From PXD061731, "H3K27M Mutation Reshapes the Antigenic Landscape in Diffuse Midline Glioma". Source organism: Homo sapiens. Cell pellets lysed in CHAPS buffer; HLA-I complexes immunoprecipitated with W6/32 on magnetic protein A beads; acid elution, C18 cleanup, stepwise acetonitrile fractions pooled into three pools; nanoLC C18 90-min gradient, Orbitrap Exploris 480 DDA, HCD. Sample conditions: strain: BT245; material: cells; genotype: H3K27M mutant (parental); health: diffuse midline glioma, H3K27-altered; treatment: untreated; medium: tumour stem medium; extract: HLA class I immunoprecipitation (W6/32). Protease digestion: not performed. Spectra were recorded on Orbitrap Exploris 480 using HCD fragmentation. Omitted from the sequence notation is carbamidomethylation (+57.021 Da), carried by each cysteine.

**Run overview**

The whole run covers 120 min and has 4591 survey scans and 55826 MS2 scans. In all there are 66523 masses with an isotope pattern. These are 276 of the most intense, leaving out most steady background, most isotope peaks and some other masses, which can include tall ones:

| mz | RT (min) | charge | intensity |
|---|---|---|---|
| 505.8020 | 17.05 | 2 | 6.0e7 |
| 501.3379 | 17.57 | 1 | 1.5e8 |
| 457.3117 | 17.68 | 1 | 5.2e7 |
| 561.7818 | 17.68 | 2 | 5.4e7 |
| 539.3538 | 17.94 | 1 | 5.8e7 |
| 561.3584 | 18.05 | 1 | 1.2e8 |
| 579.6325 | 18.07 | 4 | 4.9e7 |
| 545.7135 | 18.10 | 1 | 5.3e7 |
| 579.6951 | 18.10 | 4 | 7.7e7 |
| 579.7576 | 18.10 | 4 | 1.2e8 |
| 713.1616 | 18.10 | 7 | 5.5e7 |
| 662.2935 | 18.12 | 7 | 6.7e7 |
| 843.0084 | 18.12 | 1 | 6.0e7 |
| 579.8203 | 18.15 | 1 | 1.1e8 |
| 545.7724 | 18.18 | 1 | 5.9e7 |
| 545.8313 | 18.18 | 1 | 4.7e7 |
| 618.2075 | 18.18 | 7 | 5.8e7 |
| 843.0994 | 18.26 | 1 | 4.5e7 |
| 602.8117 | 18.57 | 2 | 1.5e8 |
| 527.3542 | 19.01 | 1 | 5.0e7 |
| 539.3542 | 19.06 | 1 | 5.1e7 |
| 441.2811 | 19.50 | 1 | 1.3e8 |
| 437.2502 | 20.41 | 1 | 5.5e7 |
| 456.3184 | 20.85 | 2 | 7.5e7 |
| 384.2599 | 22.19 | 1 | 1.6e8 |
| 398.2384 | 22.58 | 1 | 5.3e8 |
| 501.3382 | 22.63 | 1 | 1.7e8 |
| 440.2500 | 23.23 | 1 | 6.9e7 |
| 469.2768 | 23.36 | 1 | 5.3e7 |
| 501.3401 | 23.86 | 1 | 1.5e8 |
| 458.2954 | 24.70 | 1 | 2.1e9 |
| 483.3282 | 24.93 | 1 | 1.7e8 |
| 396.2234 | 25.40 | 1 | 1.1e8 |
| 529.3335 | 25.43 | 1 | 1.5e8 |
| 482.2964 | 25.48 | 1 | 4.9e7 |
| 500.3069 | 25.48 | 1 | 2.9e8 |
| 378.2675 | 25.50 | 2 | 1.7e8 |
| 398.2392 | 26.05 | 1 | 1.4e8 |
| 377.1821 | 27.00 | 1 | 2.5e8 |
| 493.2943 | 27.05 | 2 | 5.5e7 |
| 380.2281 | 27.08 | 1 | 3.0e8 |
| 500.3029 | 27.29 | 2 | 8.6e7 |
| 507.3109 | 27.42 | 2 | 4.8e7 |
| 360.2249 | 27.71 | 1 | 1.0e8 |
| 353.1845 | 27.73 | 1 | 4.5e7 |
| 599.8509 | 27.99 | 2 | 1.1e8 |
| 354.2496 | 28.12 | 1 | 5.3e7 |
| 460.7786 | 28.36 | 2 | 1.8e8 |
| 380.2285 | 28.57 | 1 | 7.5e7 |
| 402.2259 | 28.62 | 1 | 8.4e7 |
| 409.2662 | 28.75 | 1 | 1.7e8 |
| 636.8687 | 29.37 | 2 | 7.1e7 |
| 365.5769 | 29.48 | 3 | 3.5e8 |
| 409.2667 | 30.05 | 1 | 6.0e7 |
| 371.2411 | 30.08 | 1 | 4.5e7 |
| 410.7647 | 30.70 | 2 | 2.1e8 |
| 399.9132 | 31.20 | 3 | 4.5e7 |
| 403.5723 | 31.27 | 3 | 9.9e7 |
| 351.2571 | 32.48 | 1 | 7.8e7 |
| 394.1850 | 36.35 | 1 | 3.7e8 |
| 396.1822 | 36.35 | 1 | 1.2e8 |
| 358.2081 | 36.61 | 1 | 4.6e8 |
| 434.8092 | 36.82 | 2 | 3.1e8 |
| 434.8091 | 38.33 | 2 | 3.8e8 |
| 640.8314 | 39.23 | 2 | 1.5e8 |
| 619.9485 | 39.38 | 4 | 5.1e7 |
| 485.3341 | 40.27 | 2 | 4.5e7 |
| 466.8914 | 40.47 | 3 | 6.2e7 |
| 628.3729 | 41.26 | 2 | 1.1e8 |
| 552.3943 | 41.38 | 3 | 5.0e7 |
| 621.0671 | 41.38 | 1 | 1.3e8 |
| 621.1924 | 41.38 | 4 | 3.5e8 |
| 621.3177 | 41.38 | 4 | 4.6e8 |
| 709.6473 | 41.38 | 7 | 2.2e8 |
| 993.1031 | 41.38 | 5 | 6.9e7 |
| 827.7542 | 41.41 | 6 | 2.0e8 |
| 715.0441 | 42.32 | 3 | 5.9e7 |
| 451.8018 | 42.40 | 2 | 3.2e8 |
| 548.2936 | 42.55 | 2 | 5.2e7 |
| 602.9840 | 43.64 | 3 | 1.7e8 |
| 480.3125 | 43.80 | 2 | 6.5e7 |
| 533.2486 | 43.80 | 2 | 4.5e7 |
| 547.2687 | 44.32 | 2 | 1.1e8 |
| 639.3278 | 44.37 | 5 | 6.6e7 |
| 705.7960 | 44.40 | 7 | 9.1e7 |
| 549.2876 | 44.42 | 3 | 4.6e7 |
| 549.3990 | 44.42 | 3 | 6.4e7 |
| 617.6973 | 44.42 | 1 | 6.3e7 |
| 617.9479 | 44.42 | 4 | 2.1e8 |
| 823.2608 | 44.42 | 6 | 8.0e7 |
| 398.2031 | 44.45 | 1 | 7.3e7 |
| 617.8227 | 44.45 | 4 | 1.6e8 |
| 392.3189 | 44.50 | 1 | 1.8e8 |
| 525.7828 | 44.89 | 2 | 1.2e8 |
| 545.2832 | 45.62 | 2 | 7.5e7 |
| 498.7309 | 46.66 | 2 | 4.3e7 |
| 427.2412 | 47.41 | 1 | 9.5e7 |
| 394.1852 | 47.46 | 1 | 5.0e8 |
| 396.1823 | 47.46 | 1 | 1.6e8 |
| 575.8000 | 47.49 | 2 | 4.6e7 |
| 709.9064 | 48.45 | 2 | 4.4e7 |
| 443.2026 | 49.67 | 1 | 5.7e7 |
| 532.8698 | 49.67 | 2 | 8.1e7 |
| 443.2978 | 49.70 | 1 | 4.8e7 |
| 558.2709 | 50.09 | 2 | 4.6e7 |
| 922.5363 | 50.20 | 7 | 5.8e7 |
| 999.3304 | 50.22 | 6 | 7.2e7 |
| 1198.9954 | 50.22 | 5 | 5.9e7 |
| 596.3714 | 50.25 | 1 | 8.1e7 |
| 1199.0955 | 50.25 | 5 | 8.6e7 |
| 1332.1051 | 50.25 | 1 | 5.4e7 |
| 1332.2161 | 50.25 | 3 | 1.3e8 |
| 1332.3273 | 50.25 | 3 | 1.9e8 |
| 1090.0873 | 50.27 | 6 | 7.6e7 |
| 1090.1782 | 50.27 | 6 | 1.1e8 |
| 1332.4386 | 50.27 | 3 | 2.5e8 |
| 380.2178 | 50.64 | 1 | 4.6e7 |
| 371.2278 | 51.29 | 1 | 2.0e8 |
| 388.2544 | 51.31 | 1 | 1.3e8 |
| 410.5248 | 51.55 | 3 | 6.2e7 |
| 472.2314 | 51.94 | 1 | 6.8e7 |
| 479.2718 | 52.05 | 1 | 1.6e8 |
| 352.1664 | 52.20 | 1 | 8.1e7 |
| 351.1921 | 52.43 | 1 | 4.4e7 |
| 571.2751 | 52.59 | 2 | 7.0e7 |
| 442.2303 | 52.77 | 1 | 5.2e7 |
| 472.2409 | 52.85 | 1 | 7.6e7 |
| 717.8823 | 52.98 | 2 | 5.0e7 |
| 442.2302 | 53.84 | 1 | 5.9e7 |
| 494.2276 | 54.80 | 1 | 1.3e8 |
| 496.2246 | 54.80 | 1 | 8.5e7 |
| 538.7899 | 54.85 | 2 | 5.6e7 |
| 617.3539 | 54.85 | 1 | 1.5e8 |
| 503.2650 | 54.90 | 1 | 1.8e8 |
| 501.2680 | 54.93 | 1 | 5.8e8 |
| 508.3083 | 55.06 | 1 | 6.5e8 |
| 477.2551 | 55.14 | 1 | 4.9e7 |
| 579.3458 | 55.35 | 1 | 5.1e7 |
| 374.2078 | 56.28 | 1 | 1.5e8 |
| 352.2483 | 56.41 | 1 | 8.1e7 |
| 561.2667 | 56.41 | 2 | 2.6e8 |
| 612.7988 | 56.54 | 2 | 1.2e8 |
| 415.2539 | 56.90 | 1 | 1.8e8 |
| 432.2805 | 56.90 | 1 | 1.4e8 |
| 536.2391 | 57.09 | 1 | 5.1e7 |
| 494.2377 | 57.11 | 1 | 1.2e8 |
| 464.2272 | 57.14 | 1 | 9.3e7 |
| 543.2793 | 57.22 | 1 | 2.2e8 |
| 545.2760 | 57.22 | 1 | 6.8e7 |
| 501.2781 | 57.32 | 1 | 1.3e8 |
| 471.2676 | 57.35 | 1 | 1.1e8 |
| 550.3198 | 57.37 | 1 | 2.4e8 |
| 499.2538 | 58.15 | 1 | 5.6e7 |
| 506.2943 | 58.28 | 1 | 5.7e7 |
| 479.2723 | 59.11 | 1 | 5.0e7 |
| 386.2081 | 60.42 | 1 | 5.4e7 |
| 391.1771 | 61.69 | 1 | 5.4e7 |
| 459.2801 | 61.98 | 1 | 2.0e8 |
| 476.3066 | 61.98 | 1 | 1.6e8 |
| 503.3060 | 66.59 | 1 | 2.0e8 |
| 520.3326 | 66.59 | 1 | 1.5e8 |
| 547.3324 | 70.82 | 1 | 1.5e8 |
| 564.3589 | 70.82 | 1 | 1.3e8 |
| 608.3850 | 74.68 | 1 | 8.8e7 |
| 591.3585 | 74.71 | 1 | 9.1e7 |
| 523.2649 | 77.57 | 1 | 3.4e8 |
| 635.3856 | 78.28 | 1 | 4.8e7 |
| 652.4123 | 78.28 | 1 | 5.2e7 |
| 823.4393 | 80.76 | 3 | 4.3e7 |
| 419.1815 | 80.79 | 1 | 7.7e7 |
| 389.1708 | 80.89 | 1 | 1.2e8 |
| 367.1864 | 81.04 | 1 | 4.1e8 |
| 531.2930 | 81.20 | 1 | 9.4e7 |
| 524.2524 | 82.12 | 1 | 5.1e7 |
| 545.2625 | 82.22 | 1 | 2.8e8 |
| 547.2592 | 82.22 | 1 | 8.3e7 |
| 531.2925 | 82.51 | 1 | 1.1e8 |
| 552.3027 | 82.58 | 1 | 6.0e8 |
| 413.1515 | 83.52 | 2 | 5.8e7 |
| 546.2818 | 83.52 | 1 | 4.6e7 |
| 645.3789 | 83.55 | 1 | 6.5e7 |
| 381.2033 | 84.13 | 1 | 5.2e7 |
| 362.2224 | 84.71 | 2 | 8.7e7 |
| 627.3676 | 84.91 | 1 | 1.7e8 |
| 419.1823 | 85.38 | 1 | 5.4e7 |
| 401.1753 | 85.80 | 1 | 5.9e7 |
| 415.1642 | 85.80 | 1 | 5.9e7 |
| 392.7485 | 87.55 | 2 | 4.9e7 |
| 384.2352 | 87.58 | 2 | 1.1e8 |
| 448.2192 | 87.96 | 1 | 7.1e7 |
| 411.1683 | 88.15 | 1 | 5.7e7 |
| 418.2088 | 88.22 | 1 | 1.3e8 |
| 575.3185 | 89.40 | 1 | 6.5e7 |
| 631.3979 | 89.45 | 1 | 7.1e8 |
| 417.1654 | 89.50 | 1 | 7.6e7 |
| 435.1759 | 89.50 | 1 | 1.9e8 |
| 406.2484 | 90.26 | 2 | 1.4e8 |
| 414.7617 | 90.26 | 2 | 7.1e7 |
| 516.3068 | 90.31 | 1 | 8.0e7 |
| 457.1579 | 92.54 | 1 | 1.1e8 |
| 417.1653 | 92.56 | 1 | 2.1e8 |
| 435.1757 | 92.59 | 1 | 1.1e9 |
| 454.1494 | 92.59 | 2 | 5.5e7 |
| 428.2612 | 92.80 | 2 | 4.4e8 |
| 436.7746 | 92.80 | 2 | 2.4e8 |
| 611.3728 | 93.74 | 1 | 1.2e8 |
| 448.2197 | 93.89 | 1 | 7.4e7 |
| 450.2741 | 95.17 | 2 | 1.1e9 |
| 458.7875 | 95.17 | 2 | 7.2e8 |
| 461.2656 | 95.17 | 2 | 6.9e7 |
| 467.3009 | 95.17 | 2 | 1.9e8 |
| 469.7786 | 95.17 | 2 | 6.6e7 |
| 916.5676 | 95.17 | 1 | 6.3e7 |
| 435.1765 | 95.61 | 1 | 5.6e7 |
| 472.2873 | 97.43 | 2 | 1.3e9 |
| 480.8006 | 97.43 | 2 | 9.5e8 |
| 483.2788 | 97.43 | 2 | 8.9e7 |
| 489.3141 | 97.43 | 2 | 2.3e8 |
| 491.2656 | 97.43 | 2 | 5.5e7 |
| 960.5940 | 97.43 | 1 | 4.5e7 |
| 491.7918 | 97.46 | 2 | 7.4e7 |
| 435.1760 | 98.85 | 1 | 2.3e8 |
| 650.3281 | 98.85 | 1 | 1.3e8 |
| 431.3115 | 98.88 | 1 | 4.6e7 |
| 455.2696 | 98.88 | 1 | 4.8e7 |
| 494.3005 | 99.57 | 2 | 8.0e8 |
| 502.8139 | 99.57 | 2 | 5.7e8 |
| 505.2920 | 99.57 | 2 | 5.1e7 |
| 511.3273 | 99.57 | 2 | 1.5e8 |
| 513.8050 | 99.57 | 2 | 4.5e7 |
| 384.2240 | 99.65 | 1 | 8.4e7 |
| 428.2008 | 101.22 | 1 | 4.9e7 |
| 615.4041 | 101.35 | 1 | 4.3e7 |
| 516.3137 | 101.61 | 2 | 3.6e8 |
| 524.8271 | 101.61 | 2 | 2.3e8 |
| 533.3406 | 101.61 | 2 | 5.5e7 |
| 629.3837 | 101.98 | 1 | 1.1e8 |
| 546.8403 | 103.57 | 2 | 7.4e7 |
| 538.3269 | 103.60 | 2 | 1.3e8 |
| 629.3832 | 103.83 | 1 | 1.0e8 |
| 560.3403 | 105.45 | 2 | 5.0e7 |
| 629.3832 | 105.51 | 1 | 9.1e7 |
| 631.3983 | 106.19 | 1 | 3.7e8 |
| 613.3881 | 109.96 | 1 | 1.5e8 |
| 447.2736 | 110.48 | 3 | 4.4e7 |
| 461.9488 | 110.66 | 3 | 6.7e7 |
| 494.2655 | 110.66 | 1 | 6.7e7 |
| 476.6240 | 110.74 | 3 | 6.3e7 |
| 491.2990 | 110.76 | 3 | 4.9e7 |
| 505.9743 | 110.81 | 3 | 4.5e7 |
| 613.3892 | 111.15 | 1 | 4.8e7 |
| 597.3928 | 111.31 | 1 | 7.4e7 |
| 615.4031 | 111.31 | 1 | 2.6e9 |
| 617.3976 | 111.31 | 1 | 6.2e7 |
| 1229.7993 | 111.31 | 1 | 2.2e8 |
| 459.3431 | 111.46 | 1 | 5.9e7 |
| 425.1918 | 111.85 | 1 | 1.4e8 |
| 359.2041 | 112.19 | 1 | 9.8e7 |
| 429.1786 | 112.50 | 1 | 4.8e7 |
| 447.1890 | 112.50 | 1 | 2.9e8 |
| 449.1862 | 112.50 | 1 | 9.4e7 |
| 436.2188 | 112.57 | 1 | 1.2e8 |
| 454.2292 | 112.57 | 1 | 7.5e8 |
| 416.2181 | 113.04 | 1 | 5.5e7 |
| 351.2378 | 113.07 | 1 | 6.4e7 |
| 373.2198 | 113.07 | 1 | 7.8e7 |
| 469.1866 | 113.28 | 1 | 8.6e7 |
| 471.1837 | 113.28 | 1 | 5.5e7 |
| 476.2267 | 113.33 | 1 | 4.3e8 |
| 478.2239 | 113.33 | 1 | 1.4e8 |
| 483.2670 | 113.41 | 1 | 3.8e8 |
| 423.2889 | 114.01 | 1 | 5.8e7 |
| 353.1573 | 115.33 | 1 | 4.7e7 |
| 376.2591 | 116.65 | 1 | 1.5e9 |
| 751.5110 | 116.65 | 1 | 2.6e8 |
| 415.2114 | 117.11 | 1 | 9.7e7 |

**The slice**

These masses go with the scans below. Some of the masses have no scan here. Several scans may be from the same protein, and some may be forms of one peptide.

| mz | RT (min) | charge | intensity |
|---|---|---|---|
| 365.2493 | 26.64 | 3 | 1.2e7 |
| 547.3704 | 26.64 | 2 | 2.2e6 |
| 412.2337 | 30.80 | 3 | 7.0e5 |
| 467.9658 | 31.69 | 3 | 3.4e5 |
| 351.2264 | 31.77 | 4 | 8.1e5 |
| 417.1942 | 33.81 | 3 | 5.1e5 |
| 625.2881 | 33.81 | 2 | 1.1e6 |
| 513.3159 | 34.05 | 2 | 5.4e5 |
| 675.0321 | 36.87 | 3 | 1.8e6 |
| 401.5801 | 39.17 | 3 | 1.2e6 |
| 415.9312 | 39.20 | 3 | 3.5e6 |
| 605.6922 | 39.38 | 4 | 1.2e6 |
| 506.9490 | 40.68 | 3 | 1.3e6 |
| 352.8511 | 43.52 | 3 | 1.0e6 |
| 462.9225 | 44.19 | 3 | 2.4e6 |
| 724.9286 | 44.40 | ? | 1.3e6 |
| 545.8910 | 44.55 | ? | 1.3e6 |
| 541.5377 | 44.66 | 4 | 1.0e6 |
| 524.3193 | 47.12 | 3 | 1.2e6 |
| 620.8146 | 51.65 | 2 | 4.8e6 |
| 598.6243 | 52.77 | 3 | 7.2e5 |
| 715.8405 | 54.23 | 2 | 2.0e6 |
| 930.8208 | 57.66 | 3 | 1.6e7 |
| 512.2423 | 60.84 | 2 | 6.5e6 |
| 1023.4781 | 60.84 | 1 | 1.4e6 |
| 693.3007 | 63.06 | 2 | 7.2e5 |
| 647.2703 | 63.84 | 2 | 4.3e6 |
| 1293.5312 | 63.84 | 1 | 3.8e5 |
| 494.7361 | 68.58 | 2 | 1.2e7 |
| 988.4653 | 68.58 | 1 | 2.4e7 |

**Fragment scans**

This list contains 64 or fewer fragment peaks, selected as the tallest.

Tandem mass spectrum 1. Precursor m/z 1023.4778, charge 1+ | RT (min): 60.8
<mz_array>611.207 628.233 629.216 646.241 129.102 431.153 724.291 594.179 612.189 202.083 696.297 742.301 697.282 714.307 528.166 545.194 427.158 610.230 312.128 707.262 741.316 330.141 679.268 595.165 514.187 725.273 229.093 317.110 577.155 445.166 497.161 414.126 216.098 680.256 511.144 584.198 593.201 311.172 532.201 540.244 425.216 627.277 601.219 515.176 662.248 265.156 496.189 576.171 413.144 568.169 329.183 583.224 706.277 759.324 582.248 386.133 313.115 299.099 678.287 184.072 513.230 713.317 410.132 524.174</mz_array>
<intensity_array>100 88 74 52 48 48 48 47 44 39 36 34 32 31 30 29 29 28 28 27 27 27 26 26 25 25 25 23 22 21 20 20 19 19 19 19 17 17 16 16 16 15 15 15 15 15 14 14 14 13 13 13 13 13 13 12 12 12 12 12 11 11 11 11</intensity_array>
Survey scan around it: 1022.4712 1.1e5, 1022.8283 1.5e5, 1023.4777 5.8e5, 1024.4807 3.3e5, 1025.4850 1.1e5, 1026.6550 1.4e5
Top candidate: NSDNNTIFV (0.99)
From: RNA-binding protein FUS (FUS, P35637) (or a close relative)
Ion assignments: y2 at 265.156, b2 at 202.083, b3 at 317.110, b4 at 431.153, b5 at 545.194, b6 at 646.241, b7 at 759.324, b4-H2O at 413.144, b4-NH3 at 414.126, b5-NH3 at 528.166, b6-H2O at 628.233, b6-NH3 at 629.216, b7-H2O at 741.316, b7-NH3 at 742.301, int NTI-H2O at 311.172, int NNT-H2O at 312.128, int NTI at 329.183, int NNT at 330.141, int DNNT at 445.166

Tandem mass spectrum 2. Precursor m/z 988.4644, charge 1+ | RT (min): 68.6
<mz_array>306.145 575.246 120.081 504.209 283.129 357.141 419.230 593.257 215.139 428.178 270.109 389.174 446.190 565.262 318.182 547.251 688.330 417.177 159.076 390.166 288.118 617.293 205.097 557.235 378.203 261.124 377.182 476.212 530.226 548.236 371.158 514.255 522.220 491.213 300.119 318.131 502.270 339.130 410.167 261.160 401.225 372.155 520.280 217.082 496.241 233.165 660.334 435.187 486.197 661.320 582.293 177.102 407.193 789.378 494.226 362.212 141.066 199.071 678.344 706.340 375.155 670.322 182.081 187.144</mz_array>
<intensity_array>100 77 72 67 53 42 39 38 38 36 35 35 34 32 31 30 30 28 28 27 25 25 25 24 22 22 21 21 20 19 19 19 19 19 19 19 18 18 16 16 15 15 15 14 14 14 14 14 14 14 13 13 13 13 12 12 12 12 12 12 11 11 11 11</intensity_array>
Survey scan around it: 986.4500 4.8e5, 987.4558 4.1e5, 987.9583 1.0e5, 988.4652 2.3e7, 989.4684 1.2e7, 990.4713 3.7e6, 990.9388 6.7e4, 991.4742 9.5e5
Top candidate: ASETGFLTY (0.99)
From: WD repeat-containing protein 46 (WDR46, O15213)
Ion assignments: y1 at 182.081, y2 at 283.129, b2 at 159.076, b3 at 288.118, b5 at 446.190, b6 at 593.257, b7 at 706.340, y3-H2O at 378.203, y5-H2O at 582.293, b4-H2O at 371.158, b5-H2O at 428.178, b6-H2O at 575.246, b7-H2O at 688.330, b8-H2O at 789.378, a6 at 565.262, a7 at 678.344, int SET-H2O at 300.119, int TGF at 306.145, int SET at 318.131, int GFL at 318.182, int TGFL at 419.230, int ETGF at 435.187, imm F at 120.081

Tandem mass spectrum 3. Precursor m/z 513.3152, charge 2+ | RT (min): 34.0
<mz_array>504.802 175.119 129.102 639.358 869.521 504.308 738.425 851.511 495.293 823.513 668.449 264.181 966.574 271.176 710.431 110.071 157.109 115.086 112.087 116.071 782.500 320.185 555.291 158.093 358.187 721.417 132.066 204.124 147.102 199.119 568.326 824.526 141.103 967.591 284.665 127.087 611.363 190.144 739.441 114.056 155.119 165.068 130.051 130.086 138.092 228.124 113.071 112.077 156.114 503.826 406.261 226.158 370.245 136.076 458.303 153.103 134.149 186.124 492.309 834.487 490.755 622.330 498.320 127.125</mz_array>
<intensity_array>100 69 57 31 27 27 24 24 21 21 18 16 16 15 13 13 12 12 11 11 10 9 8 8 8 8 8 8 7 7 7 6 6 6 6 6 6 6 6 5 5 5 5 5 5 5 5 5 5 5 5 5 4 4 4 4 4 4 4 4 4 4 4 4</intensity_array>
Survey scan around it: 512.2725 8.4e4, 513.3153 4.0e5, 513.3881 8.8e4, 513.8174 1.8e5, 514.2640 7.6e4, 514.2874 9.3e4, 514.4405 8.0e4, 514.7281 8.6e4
Top candidate: RSNPLAVLR (0.99)
From: (Lyso)-N-acylphosphatidylethanolamine lipase (ABHD4, Q8TB40)
Ion assignments: y1 at 175.119, y4 at 458.303, y6 at 668.449, y7 at 782.500, y8 at 869.521, b3 at 358.187, b4++ at 228.124, b5 at 568.326, b5++ at 284.665, b6 at 639.358, b6++ at 320.185, b7 at 738.425, b8 at 851.511, y1-H2O at 157.109, y1-NH3 at 158.093, y2-NH3 at 271.176, y3-NH3 at 370.245, b6-NH3 at 622.330, b7-NH3 at 721.417, b8-NH3 at 834.487, a6 at 611.363, a7 at 710.431, precursor-H2O++ at 504.308, precursor-NH3++ at 504.802, imm R-NH3 at 112.087

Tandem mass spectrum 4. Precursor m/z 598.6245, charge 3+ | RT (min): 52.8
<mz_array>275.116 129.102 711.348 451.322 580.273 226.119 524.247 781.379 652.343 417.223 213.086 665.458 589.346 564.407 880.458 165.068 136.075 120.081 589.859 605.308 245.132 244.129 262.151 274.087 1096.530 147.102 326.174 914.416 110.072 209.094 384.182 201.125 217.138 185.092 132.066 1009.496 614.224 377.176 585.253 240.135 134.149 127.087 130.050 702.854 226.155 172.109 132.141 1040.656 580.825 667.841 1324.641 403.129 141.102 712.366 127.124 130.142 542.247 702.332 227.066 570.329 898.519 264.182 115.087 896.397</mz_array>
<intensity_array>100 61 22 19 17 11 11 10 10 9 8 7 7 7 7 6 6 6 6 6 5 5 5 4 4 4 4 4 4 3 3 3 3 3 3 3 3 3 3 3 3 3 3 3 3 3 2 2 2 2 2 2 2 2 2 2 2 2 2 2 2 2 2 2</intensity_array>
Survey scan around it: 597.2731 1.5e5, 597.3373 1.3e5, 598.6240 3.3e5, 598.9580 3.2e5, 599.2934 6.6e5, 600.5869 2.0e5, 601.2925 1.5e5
Top candidate: (+42.01)-SDKPDLSEVEKFDRS (0.99)
From: Thymosin beta-15A (TMSB15A, P0CG34)
Ion assignments: y2 at 262.151, y3 at 377.176, y4 at 524.247, y5 at 652.343, y6 at 781.379, y7 at 880.458, y8 at 1009.496, y9 at 1096.530, y10++ at 605.308, y11 at 1324.641, y12++ at 711.348, b1 at 130.050, b5 at 585.253, b8 at 914.416, b2-H2O at 227.066, b7-H2O++ at 384.182, b8-H2O at 896.397, int PDL at 326.174, int PDLSE at 542.247, imm F at 120.081

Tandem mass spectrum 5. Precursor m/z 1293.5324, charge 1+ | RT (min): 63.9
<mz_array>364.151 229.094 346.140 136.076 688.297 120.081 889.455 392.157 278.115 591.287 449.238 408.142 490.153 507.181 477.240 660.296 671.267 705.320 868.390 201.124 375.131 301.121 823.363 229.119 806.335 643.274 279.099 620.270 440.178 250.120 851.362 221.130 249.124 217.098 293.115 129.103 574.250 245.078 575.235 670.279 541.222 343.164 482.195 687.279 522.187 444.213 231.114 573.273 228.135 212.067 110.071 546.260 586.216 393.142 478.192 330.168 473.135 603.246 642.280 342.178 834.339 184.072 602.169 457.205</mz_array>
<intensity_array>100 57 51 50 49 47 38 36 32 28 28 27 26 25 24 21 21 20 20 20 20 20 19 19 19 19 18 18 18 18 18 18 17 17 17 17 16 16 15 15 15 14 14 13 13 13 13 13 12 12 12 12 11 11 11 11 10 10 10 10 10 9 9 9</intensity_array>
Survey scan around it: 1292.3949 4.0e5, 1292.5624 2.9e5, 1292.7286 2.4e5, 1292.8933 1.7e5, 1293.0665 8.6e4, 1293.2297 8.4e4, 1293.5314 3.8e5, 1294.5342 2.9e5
Top candidate: FTDLNNYDEY (0.99)
From: Semaphorin-5A (SEMA5A, Q13591)
Ion assignments: b2 at 249.124, b3 at 364.151, b4 at 477.240, b5 at 591.287, b6 at 705.320, b7 at 868.390, y2-H2O at 293.115, y3-H2O at 408.142, b5-H2O at 573.273, b5-NH3 at 574.250, b6-NH3 at 688.297, b7-NH3 at 851.362, a2 at 221.130, int TDL at 330.168, int LNN at 342.178, int DLN at 343.164, int NNY at 392.157, int NYD at 393.142, int TDLN at 444.213, int DLNN at 457.205, int NYDE at 522.187, imm F at 120.081, imm Y at 136.076

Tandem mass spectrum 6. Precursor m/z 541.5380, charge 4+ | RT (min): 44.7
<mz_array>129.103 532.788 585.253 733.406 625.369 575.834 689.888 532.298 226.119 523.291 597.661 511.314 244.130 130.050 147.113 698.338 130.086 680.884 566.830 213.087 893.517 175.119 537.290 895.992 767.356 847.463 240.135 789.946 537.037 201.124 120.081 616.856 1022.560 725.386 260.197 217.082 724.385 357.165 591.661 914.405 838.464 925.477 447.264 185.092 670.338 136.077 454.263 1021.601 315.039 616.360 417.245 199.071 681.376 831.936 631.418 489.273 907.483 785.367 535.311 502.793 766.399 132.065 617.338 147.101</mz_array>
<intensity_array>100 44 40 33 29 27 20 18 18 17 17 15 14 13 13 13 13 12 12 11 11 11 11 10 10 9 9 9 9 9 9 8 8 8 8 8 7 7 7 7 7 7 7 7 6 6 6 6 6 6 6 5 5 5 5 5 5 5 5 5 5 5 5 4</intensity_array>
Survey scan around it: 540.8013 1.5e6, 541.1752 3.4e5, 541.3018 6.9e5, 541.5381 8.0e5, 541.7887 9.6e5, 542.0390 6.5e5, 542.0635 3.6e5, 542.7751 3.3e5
Compared with scan 4, this peptide measures about 369.27 Da heavier. The peaks in common include that scan's b1, b5 and b8. Moved by the same mass, divided by the ion's charge: that scan's y2 to 631.418 (y5 here), y4 to 893.517 (y7 here), y10++ to 789.946 (y13++ here), y12++ to 895.992 (y15++ here).
Top candidate: (+42.01)-SDKPDLSEVEKFDRSKLK (0.99)
From: Thymosin beta-15A (TMSB15A, P0CG34)
Ion assignments: y1 at 147.113, y2 at 260.197, y5 at 631.418, y7 at 893.517, y7++ at 447.264, y8++ at 511.314, y9++ at 575.834, y10++ at 625.369, y10+++ at 417.245, y11++ at 689.888, y12++ at 733.406, y12+++ at 489.273, y13++ at 789.946, y14++ at 847.463, y15++ at 895.992, y15+++ at 597.661, b1 at 130.050, b5 at 585.253, b6 at 698.338, b7 at 785.367, b8 at 914.405, y1-H2O at 129.103, y1-NH3 at 130.086, y8-NH3++ at 502.793, y9-H2O++ at 566.830, y10-H2O++ at 616.360, y10-NH3++ at 616.856, y11-H2O++ at 680.884, y11-NH3++ at 681.376, y14-H2O++ at 838.464, b7-H2O at 767.356, a2 at 217.082, a6 at 670.338, precursor-H2O++++ at 537.037, int PD-CO at 185.092, int LS at 201.124, int PD at 213.087, int DK at 244.130, int KPDL at 454.263, imm F at 120.081, precursor-H2O++++ M+1 at 537.290

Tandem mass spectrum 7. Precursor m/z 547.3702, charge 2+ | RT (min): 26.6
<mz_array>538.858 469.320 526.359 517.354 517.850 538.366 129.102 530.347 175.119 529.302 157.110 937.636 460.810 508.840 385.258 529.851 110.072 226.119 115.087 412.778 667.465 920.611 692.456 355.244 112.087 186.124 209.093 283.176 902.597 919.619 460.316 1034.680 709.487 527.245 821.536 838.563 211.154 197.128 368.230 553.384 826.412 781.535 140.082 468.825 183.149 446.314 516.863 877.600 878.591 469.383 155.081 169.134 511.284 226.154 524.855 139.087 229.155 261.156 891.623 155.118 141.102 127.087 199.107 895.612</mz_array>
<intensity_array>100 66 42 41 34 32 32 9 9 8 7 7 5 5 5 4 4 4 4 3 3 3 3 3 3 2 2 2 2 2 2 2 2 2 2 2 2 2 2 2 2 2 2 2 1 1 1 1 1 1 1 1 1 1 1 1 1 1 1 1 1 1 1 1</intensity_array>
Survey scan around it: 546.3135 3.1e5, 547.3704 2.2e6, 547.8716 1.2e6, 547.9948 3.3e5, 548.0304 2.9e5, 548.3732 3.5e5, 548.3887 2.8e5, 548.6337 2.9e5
Top candidate: RVIAIRPIR (0.99)
From: Lon protease homolog 2, peroxisomal (LONP2, Q86WA8)
Ion assignments: y1 at 175.119, y3 at 385.258, y7 at 838.563, y8 at 937.636, y8++ at 469.320, b5 at 553.384, b6 at 709.487, b6++ at 355.244, b8 at 919.619, b8++ at 460.316, y1-H2O at 157.110, y3-NH3 at 368.230, y7-NH3 at 821.536, y8-NH3 at 920.611, y8-NH3++ at 460.810, b6-NH3 at 692.456, b8-NH3 at 902.597, a8 at 891.623, precursor-H2O++ at 538.366, precursor-NH3++ at 538.858, imm R-NH3 at 112.087

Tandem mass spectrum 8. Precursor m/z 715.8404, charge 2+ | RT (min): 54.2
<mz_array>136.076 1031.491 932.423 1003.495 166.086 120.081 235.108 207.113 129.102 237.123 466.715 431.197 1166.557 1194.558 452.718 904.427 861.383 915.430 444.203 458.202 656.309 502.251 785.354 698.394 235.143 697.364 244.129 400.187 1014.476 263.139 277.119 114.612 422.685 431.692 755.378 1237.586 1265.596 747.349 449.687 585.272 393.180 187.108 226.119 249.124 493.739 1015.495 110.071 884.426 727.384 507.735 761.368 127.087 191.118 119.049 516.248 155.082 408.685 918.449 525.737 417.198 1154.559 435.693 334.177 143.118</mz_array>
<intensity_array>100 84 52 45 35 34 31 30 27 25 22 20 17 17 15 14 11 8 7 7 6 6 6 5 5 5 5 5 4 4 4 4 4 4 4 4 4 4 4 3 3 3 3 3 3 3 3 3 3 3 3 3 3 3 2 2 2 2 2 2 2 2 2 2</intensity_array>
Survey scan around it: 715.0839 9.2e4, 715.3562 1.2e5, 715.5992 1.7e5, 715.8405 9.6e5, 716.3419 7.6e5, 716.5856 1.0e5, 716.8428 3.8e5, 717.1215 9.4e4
Top candidate: FEARENNAVYAF (0.99)
From: Adapter SH3BGRL (SH3BGRL, O75368)
Ion assignments: y1 at 166.086, y2 at 237.123, y3 at 400.187, y10 at 1154.559, b2 at 277.119, b6 at 747.349, b7 at 861.383, b7++ at 431.197, b8 at 932.423, b8++ at 466.715, b9 at 1031.491, b9++ at 516.248, b10 at 1194.558, b11 at 1265.596, b7-NH3++ at 422.685, b8-NH3++ at 458.202, b9-NH3++ at 507.735, a2 at 249.124, a8 at 904.427, a9 at 1003.495, a10 at 1166.557, int YA-CO at 207.113, int YA at 235.108, int VY-CO at 235.143, int VY at 263.139, int AVY at 334.177, imm F at 120.081, imm Y at 136.076

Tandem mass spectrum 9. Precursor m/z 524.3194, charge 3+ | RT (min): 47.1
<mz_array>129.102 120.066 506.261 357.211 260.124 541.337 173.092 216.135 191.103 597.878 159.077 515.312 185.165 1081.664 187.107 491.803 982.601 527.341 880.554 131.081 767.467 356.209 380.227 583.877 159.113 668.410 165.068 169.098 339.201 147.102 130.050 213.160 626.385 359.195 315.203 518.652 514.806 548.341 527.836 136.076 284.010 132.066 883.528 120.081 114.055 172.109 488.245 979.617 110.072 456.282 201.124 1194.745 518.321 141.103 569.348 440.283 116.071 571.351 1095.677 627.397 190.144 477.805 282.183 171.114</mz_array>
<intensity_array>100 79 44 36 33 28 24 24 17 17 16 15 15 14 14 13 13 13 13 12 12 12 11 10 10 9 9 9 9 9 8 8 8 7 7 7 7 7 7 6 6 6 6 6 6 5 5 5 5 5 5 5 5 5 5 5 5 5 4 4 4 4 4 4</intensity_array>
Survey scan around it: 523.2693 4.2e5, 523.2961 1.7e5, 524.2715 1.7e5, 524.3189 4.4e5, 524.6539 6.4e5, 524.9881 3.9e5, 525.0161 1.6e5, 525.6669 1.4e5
Top candidate: VSKPTLKEVVIVSAT (0.99)
From: Acetyl-CoA acetyltransferase, mitochondrial (ACAT1, P24752)
Ion assignments: y1 at 120.066, y2 at 191.103, b2 at 187.107, b3 at 315.203, b6 at 626.385, b8 at 883.528, b9 at 982.601, b9++ at 491.803, b10 at 1081.664, b10++ at 541.337, b11 at 1194.745, b11++ at 597.878, y2-H2O at 173.092, y3-H2O at 260.124, y4-H2O at 359.195, y6-H2O at 571.351, b2-H2O at 169.098, a2 at 159.113, precursor-H2O+++ at 518.321, precursor-NH3+++ at 518.652, int KEVV at 456.282

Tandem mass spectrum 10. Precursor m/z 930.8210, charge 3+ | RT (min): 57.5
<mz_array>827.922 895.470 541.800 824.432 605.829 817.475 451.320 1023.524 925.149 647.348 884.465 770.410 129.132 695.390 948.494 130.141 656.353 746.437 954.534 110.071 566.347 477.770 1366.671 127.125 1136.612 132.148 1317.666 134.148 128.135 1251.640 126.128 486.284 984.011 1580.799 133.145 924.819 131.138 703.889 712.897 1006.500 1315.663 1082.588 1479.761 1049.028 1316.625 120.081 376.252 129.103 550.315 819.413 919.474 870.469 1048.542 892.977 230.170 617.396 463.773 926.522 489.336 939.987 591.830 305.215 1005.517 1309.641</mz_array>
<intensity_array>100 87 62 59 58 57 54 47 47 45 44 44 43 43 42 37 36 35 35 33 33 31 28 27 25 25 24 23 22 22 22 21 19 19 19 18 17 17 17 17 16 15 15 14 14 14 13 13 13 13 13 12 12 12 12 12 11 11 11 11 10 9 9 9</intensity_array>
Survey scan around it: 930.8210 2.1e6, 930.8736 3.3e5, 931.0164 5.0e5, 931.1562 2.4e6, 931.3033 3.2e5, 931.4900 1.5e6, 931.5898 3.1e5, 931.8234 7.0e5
Top candidate: no confident match

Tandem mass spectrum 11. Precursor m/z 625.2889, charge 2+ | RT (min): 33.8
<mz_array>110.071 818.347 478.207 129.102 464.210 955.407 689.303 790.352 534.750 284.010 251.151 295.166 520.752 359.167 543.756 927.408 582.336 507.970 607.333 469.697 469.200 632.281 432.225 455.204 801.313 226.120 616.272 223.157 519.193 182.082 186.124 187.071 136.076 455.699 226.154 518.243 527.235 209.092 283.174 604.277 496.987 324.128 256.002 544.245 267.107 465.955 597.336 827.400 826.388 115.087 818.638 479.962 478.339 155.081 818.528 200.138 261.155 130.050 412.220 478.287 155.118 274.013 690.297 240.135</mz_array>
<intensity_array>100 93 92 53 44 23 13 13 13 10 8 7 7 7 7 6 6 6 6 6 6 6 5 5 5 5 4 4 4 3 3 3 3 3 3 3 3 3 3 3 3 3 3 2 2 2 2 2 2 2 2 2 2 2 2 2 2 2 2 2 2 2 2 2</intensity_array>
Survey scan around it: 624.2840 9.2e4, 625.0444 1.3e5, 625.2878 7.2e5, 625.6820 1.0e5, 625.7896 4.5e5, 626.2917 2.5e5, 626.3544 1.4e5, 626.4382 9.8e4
Top candidate: RSDCLGEHLY (0.99)
From: Methylosome subunit pICln (CLNS1A, P54105)
Ion assignments: y1 at 182.082, y2 at 295.166, y3 at 432.225, b3 at 359.167, b5 at 632.281, b6 at 689.303, b7 at 818.347, b8 at 955.407, b8++ at 478.207, b9++ at 534.750, b8-H2O++ at 469.200, b8-NH3++ at 469.697, a7 at 790.352, a8 at 927.408, int GE at 187.071, int HL-CO at 223.157, int HL at 251.151, imm H at 110.071, imm Y at 136.076

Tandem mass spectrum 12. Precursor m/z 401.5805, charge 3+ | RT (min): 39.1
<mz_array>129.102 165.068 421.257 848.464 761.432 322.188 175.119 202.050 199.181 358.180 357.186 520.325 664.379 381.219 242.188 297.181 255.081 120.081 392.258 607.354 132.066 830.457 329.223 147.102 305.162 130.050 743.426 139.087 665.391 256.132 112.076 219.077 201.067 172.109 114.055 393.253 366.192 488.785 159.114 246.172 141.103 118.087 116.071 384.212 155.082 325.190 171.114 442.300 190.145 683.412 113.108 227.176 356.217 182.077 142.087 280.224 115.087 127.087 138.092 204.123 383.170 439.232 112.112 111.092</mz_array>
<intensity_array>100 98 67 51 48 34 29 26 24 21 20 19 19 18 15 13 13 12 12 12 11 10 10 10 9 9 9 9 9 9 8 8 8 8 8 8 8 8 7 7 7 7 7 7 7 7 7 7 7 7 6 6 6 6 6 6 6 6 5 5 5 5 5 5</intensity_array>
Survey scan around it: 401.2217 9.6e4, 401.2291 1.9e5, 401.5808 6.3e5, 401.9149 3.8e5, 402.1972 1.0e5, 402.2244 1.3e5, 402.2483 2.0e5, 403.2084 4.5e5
Top candidate: ILKSPGSVVFR (0.99)
From: Renin receptor (ATP6AP2, O75787)
Ion assignments: y1 at 175.119, y2 at 322.188, y3 at 421.257, y4 at 520.325, y5 at 607.354, y6 at 664.379, y7 at 761.432, y7++ at 381.219, y8 at 848.464, y9++ at 488.785, b2 at 227.176, b4 at 442.300, b7 at 683.412, y2-NH3 at 305.162, y7-H2O at 743.426, y8-H2O at 830.457, a2 at 199.181, int PG-CO at 127.087, int PG at 155.082, int LK at 242.188, imm F at 120.081

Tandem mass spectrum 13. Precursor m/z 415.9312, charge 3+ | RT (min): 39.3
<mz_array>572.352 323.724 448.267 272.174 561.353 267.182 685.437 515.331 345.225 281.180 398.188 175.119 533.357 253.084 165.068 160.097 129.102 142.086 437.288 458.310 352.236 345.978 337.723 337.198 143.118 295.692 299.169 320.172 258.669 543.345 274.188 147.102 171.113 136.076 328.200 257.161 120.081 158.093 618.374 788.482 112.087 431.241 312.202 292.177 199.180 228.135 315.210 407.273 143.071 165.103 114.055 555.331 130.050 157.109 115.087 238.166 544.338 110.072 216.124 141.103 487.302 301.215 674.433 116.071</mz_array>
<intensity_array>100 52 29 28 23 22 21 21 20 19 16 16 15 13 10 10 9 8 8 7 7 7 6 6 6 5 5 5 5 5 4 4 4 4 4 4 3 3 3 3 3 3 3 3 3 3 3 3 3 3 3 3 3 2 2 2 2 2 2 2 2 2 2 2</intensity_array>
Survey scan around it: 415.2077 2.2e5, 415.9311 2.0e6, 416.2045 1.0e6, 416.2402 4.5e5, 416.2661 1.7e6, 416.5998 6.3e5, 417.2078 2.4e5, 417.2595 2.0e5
Top candidate: RYKLLGGLAVR (0.99)
From: Small ribosomal subunit protein uS3 (RPS3, P23396)
Ion assignments: y1 at 175.119, y2 at 274.188, y3 at 345.225, y4 at 458.310, y5 at 515.331, y6 at 572.352, y7 at 685.437, b2 at 320.172, b3 at 448.267, b4 at 561.353, b4++ at 281.180, b5 at 674.433, b5++ at 337.723, b7 at 788.482, y1-H2O at 157.109, y1-NH3 at 158.093, y2-NH3 at 257.161, y3-NH3 at 328.200, y6-NH3 at 555.331, b3-NH3 at 431.241, b3-NH3++ at 216.124, b4-H2O at 543.345, b4-H2O++ at 272.174, a2 at 292.177, a4 at 533.357, int LG-CO at 143.118, int LG at 171.113, int LGG at 228.135, int GGLA at 299.169, imm R-NH3 at 112.087, imm Y at 136.076

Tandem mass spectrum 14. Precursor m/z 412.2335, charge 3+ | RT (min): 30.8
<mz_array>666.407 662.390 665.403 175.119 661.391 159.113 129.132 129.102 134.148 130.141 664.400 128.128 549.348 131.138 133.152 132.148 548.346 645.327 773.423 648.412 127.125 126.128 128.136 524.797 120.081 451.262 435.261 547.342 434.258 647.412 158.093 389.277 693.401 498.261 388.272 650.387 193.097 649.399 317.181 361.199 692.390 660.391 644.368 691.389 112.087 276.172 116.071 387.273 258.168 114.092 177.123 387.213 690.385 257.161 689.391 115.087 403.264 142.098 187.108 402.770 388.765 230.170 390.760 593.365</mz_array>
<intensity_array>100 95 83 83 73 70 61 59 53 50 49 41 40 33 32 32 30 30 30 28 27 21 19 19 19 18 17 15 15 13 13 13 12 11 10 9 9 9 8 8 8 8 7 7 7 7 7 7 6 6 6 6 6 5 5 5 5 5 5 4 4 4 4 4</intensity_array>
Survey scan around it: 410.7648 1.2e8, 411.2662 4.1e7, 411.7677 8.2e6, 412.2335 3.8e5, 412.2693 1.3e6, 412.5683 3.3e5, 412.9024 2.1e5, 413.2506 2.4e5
Top candidate: SVFKKFHWR (0.99)
From: SWI/SNF-related matrix-associated actin-dependent regulator of chromatin subfamily A member 1 (SMARCA1, P28370)
Ion assignments: y1 at 175.119, y2 at 361.199, y3 at 498.261, y4 at 645.327, y5 at 773.423, y5++ at 387.213, y6++ at 451.262, y7++ at 524.797, b2 at 187.108, y1-NH3 at 158.093, a2 at 159.113, imm R-NH3 at 112.087, imm F at 120.081

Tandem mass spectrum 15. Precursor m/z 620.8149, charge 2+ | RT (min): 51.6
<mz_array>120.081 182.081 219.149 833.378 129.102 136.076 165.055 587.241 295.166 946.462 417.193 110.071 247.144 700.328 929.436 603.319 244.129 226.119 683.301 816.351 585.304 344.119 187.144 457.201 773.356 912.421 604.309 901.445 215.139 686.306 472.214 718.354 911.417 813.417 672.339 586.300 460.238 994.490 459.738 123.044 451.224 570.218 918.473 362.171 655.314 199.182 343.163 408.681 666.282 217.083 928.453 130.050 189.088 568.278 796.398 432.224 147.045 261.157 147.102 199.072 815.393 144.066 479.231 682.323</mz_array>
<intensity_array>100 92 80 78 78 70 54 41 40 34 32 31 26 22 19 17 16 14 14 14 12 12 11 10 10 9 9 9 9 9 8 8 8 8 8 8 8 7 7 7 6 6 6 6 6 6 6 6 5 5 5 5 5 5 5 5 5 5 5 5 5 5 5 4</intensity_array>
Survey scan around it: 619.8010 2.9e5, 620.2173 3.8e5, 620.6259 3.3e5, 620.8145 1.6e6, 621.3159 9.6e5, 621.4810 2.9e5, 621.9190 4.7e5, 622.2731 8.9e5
Top candidate: FVDKNNDLLY (0.99)
From: Unconventional myosin-Ib (MYO1B, O43795)
Ion assignments: y1 at 182.081, y2 at 295.166, y8 at 994.490, b2 at 247.144, b3 at 362.171, b5 at 604.309, b6 at 718.354, b7 at 833.378, b7++ at 417.193, b8 at 946.462, b5-H2O at 586.300, b7-NH3 at 816.351, b7-NH3++ at 408.681, b8-H2O at 928.453, b8-NH3 at 929.436, a2 at 219.149, a8 at 918.473, int DK at 244.129, int NDL at 343.163, int NND at 344.119, int DKNN at 472.214, imm F at 120.081, imm Y at 136.076

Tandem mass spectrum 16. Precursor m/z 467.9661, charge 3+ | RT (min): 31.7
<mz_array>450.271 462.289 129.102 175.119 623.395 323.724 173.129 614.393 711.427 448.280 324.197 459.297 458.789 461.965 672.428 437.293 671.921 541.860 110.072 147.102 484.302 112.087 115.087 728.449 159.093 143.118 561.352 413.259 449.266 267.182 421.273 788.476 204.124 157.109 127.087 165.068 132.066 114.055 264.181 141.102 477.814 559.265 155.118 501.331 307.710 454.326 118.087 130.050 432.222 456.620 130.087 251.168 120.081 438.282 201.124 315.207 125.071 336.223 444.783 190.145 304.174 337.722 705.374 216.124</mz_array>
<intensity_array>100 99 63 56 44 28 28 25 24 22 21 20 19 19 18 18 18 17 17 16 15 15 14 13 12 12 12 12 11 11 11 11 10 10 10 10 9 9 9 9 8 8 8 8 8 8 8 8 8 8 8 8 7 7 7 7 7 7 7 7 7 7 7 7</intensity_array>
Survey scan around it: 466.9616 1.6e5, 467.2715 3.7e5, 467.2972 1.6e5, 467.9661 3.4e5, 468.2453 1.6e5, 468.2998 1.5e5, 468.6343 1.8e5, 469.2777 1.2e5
Against scan 13, the neutral mass is about 156.10 Da heavier. The peaks in common include scan 13's b4, b5++, b7 and y1. Moved by the same mass: that scan's y3 to 501.331 (y4 here), y6 to 728.449 (y7 here).
Top candidate: RYKLLGGLAVRR (0.99)
From: Small ribosomal subunit protein uS3 (RPS3, P23396)
Ion assignments: y1 at 175.119, y4 at 501.331, y4++ at 251.168, y5++ at 307.710, y6++ at 336.223, y7 at 728.449, y8++ at 421.273, y9++ at 477.814, y10++ at 541.860, y11++ at 623.395, b4 at 561.352, b5++ at 337.722, b7 at 788.476, b11++ at 614.393, y1-H2O at 157.109, y3-NH3 at 413.259, y4-NH3 at 484.302, y7-NH3 at 711.427, b3-NH3++ at 216.124, precursor-H2O+++ at 461.965, precursor-NH3+++ at 462.289, imm R-NH3 at 112.087

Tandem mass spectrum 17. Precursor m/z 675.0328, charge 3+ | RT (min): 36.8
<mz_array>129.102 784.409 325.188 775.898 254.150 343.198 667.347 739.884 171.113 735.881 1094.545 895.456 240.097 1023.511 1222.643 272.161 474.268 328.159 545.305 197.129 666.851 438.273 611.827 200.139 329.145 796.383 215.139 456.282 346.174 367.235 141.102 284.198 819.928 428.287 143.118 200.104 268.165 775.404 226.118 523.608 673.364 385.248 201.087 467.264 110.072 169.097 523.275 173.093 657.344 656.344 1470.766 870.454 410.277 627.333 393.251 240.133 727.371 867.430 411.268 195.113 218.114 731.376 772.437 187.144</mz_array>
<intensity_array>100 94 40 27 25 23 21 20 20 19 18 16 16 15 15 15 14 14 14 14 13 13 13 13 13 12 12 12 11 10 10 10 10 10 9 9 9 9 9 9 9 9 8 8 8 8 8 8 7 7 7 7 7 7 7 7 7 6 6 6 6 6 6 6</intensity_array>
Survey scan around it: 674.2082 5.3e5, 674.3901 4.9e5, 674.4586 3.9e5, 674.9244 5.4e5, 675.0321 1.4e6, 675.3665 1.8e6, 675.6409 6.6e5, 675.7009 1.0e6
Top candidate: LGLTAPPGSKEAEVQAKQQA (0.99)
From: Adapter SH3BGRL (SH3BGRL, O75368)
Ion assignments: y2 at 218.114, y3 at 346.174, y4 at 474.268, y5 at 545.305, y6 at 673.364, y7 at 772.437, y14 at 1470.766, y14++ at 735.881, y15++ at 784.409, y16++ at 819.928, y17++ at 870.454, b2 at 171.113, b3 at 284.198, b4 at 385.248, b5 at 456.282, y2-H2O at 200.104, y2-NH3 at 201.087, y3-H2O at 328.159, y3-NH3 at 329.145, y6-NH3 at 656.344, y14-NH3++ at 727.371, y15-NH3++ at 775.898, b4-H2O at 367.235, b5-H2O at 438.273, b14-NH3++ at 667.347, b15-NH3++ at 731.376, a2 at 143.118, a5 at 428.287, int AP-CO at 141.102, int AP at 169.097, int TA at 173.093, int LT-CO at 187.144, int PP at 195.113, int LT-H2O at 197.129, int AK at 200.139, int LT at 215.139, int GLT-H2O at 254.150, int GLT at 272.161, int GLTA at 343.198, int PPGSK at 467.264

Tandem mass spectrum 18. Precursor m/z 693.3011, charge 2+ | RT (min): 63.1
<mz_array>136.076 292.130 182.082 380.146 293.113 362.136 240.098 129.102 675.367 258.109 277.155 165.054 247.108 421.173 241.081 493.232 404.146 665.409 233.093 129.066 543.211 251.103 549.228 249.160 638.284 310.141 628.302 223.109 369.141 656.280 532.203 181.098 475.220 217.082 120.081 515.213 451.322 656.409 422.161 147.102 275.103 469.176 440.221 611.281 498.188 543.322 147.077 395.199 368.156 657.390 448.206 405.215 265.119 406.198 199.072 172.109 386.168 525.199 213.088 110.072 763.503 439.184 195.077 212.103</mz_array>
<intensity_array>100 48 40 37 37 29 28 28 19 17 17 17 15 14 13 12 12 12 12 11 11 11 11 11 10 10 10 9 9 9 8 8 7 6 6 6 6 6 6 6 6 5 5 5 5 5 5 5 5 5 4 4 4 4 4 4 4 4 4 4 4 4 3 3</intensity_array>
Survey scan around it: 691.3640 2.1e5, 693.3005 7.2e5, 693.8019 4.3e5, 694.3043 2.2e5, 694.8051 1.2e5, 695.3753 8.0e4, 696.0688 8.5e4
Top candidate: YSEYLYQEQY (0.99)
From: Cell growth regulator with RING finger domain protein 1 (CGRRF1, Q99675)
Ion assignments: y1 at 182.082, y2 at 310.141, y3 at 439.184, b2 at 251.103, b3 at 380.146, b4 at 543.211, y2-H2O at 292.130, y2-NH3 at 293.113, y3-H2O at 421.173, y3-NH3 at 422.161, y4-H2O at 549.228, b2-H2O at 233.093, b3-H2O at 362.136, b4-H2O at 525.199, b5-H2O at 638.284, a2 at 223.109, a4 at 515.213, int SE-H2O at 199.072, int SE at 217.082, int QE-H2O at 240.098, int YL-CO at 249.160, int QE at 258.109, int YL at 277.155, int QEQ-H2O at 368.156, int QEQ at 386.168, int LYQ at 405.215, int EYL at 406.198, int YLY at 440.221, int SEYL at 493.232, imm Y at 136.076

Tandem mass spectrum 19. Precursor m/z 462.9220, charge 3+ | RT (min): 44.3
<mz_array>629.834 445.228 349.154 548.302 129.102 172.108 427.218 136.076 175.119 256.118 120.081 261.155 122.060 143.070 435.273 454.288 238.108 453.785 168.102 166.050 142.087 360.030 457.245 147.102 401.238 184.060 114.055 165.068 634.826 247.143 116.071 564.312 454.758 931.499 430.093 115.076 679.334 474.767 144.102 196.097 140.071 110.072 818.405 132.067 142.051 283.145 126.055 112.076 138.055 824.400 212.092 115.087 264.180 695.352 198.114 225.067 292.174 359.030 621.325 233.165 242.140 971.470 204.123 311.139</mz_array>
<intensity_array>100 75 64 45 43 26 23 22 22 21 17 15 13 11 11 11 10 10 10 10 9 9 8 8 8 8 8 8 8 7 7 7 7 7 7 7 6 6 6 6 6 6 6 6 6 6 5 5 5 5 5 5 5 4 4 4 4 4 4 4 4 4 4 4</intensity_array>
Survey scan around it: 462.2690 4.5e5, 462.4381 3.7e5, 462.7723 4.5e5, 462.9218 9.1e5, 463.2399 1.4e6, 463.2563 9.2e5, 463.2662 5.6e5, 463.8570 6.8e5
Top candidate: KYFIRDEFLR (0.99)
From: Guanine nucleotide-binding protein G(s) subunit alpha isoforms short (GNAS, P63092)
Ion assignments: y1 at 175.119, y3 at 435.273, y4 at 564.312, y7++ at 474.767, y8++ at 548.302, y9++ at 629.834, y7-NH3 at 931.499, y9-NH3++ at 621.325, precursor-NH3+++ at 457.245, imm F at 120.081, imm Y at 136.076

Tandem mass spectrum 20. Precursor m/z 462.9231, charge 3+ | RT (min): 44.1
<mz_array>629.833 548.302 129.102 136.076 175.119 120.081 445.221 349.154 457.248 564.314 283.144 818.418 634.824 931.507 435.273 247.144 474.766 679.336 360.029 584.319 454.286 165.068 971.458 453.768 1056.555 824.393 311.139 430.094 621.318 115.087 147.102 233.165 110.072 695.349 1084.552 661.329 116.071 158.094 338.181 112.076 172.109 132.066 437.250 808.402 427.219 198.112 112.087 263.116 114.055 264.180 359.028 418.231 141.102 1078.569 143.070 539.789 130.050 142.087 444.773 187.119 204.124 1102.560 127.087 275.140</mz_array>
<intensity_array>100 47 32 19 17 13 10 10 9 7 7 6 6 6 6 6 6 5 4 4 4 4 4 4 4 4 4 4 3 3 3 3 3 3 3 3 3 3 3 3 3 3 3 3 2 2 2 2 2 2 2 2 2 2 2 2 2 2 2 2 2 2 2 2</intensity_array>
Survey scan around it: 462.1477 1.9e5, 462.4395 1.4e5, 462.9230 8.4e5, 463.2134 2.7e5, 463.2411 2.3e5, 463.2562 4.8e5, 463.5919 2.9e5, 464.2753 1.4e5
Same precursor as scan 19 and at about the same time. Shared peaks include that scan's y1, y3, y4, y7++, y8++ and y9++.
Top candidate: KYFIRDEFLR (0.99)
From: Guanine nucleotide-binding protein G(s) subunit alpha isoforms short (GNAS, P63092)
Ion assignments: y1 at 175.119, y3 at 435.273, y4 at 564.314, y5 at 679.336, y6++ at 418.231, y7++ at 474.766, y8++ at 548.302, y9++ at 629.833, y1-NH3 at 158.094, y5-H2O at 661.329, y6-NH3 at 818.418, y7-NH3 at 931.507, y8-NH3 at 1078.569, y8-NH3++ at 539.789, y9-NH3++ at 621.318, b2-NH3 at 275.140, precursor-NH3+++ at 457.248, int YF-CO at 283.144, int YF at 311.139, imm R-NH3 at 112.087, imm F at 120.081, imm Y at 136.076

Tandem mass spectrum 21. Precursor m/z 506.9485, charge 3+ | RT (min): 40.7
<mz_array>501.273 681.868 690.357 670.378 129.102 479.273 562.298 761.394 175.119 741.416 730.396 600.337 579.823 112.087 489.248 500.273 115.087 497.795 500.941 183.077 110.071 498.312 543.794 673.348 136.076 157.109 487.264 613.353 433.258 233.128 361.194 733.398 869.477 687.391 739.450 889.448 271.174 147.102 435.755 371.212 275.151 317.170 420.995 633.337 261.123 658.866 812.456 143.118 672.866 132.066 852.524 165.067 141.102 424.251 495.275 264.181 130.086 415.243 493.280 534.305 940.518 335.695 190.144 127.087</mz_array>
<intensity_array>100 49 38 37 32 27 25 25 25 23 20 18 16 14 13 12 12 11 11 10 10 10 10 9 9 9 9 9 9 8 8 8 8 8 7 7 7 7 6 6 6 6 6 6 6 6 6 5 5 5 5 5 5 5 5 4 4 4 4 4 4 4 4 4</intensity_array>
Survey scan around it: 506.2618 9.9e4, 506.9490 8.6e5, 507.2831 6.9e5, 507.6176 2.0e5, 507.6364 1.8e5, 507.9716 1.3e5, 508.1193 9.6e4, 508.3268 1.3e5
Top candidate: RYLEAGAAGLRWR (0.99)
From: Hsp70-binding protein 1 (HSPBP1, Q9NZL4)
Ion assignments: y1 at 175.119, y2 at 361.194, y7++ at 415.243, y9++ at 479.273, y10++ at 543.794, y11++ at 600.337, y12++ at 681.868, b3 at 433.258, b4 at 562.298, b5 at 633.337, b5++ at 317.170, b6 at 690.357, b7 at 761.394, b9 at 889.448, b11++ at 579.823, b12++ at 672.866, y1-H2O at 157.109, y3-NH3 at 500.273, y4-NH3 at 613.353, y5-NH3 at 670.378, y5-NH3++ at 335.695, y6-NH3 at 741.416, y6-NH3++ at 371.212, y7-NH3 at 812.456, y8-NH3 at 869.477, y9-NH3 at 940.518, y12-NH3++ at 673.348, a4 at 534.305, a7 at 733.398, precursor-H2O+++ at 500.941, precursor-NH3+++ at 501.273, imm R-NH3 at 112.087, imm Y at 136.076

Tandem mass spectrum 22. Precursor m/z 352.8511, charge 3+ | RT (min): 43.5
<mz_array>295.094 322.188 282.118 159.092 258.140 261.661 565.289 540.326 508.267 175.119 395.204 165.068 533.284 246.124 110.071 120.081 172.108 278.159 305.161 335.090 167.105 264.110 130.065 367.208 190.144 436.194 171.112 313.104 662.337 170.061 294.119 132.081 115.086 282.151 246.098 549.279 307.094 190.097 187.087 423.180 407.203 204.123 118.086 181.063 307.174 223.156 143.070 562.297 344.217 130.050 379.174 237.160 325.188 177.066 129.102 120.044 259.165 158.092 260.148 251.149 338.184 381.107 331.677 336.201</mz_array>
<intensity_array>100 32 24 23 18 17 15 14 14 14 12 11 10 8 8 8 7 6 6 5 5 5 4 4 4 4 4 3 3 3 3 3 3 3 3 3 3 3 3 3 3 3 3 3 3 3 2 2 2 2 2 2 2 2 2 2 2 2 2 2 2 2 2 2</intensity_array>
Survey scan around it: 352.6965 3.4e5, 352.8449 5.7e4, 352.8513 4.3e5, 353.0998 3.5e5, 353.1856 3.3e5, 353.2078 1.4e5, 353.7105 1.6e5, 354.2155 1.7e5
Top candidate: GSHIPGWFR (0.99)
From: Membrane-associated phosphatidylinositol transfer protein 1 (PITPNM1, O00562)
Ion assignments: y1 at 175.119, y2 at 322.188, y3 at 508.267, y4 at 565.289, y5 at 662.337, y5++ at 331.677, b3 at 282.118, b4 at 395.204, b6 at 549.279, y1-NH3 at 158.092, y2-NH3 at 305.161, y3-NH3++ at 246.124, b3-H2O at 264.110, a4 at 367.208, int SHI at 338.184, imm H at 110.071, imm F at 120.081, imm W at 159.092

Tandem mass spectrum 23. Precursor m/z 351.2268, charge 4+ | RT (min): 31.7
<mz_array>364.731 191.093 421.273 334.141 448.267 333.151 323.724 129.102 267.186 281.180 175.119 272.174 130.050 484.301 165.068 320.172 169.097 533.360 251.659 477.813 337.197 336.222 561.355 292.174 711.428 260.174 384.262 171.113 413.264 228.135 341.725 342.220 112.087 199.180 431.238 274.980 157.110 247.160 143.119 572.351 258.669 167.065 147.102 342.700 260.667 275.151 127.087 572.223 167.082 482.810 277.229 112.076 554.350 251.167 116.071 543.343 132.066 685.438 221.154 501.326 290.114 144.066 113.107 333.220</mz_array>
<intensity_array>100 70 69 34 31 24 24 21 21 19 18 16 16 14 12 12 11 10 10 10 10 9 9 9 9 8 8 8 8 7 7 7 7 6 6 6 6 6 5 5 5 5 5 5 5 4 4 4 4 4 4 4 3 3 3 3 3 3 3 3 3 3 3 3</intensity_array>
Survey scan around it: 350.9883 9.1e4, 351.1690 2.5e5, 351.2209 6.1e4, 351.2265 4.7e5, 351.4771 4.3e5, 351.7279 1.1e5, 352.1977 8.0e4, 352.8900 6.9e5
Same neutral mass as scan 16, at another charge and at about the same time. Recurring here: scan 16's b4, y1, y4, y4++, y6++, y8++ and y9++.
Top candidate: RYKLLGGLAVRR (0.99)
From: Small ribosomal subunit protein uS3 (RPS3, P23396)
Ion assignments: y1 at 175.119, y4 at 501.326, y4++ at 251.167, y6++ at 336.222, y7++ at 364.731, y8++ at 421.273, y9++ at 477.813, b2 at 320.172, b3 at 448.267, b4 at 561.355, b4++ at 281.180, y1-H2O at 157.110, y3-NH3 at 413.264, y4-NH3 at 484.301, y7-NH3 at 711.428, b3-NH3 at 431.238, b4-H2O at 543.343, b4-H2O++ at 272.174, a2 at 292.174, a4 at 533.360, int LG-CO at 143.119, int LG at 171.113, int LGG at 228.135, imm R-NH3 at 112.087

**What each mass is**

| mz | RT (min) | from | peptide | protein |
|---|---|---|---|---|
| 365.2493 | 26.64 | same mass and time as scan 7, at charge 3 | RVIAIRPIR | LONP2 |
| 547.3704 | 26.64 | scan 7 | RVIAIRPIR | LONP2 |
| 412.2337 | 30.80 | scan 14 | SVFKKFHWR | SMARCA1 |
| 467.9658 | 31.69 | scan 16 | RYKLLGGLAVRR | RPS3 |
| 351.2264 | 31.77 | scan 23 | RYKLLGGLAVRR | RPS3 |
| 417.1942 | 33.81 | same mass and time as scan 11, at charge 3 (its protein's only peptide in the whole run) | RSDCLGEHLY | CLNS1A (rests on one peptide) |
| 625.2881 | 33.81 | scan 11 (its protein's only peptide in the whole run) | RSDCLGEHLY | CLNS1A (rests on one peptide) |
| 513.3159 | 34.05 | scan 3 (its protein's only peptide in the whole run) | RSNPLAVLR | ABHD4 (rests on one peptide) |
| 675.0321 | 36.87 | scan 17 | LGLTAPPGSKEAEVQAKQQA | SH3BGRL |
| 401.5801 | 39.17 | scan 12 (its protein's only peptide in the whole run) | ILKSPGSVVFR | ATP6AP2 (rests on one peptide) |
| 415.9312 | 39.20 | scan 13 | RYKLLGGLAVR | RPS3 |
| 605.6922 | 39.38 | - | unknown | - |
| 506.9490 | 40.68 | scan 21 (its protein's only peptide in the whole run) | RYLEAGAAGLRWR | HSPBP1 (rests on one peptide) |
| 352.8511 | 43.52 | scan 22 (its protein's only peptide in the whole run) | GSHIPGWFR | PITPNM1 (rests on one peptide) |
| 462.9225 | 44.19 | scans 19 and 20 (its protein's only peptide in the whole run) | KYFIRDEFLR | GNAS (rests on one peptide) |
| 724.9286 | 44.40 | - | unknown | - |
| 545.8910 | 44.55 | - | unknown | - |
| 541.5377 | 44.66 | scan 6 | (+42.01)-SDKPDLSEVEKFDRSKLK | TMSB15A |
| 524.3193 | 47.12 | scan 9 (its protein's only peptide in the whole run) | VSKPTLKEVVIVSAT | ACAT1 (rests on one peptide) |
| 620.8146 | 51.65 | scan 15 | FVDKNNDLLY | MYO1B |
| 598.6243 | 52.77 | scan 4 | (+42.01)-SDKPDLSEVEKFDRS | TMSB15A |
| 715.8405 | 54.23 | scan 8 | FEARENNAVYAF | SH3BGRL |
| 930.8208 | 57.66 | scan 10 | unknown | - |
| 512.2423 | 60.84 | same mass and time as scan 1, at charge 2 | NSDNNTIFV | FUS (or a close relative) |
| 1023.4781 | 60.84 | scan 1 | NSDNNTIFV | FUS (or a close relative) |
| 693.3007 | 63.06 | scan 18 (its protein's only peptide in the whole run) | YSEYLYQEQY | CGRRF1 (rests on one peptide) |
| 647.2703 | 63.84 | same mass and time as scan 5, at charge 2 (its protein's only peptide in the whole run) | FTDLNNYDEY | SEMA5A (rests on one peptide) |
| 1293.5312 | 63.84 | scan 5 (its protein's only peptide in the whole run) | FTDLNNYDEY | SEMA5A (rests on one peptide) |
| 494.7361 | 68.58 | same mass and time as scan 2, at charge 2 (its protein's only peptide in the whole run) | ASETGFLTY | WDR46 (rests on one peptide) |
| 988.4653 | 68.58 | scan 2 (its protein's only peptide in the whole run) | ASETGFLTY | WDR46 (rests on one peptide) |

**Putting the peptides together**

- Scans 4 and 6: 2 peptides of Thymosin beta-15A (TMSB15A, P0CG34). These scans cover residues 2-19 of its 45 residues.
- Scans 8 and 17: 2 peptides of Adapter SH3BGRL (SH3BGRL, O75368). These scans cover residues 83-114 of its 114 residues.
- Scans 13, 16 and 23: 2 peptides of Small ribosomal subunit protein uS3 (RPS3, P23396). These scans cover residues 106-117 of its 243 residues.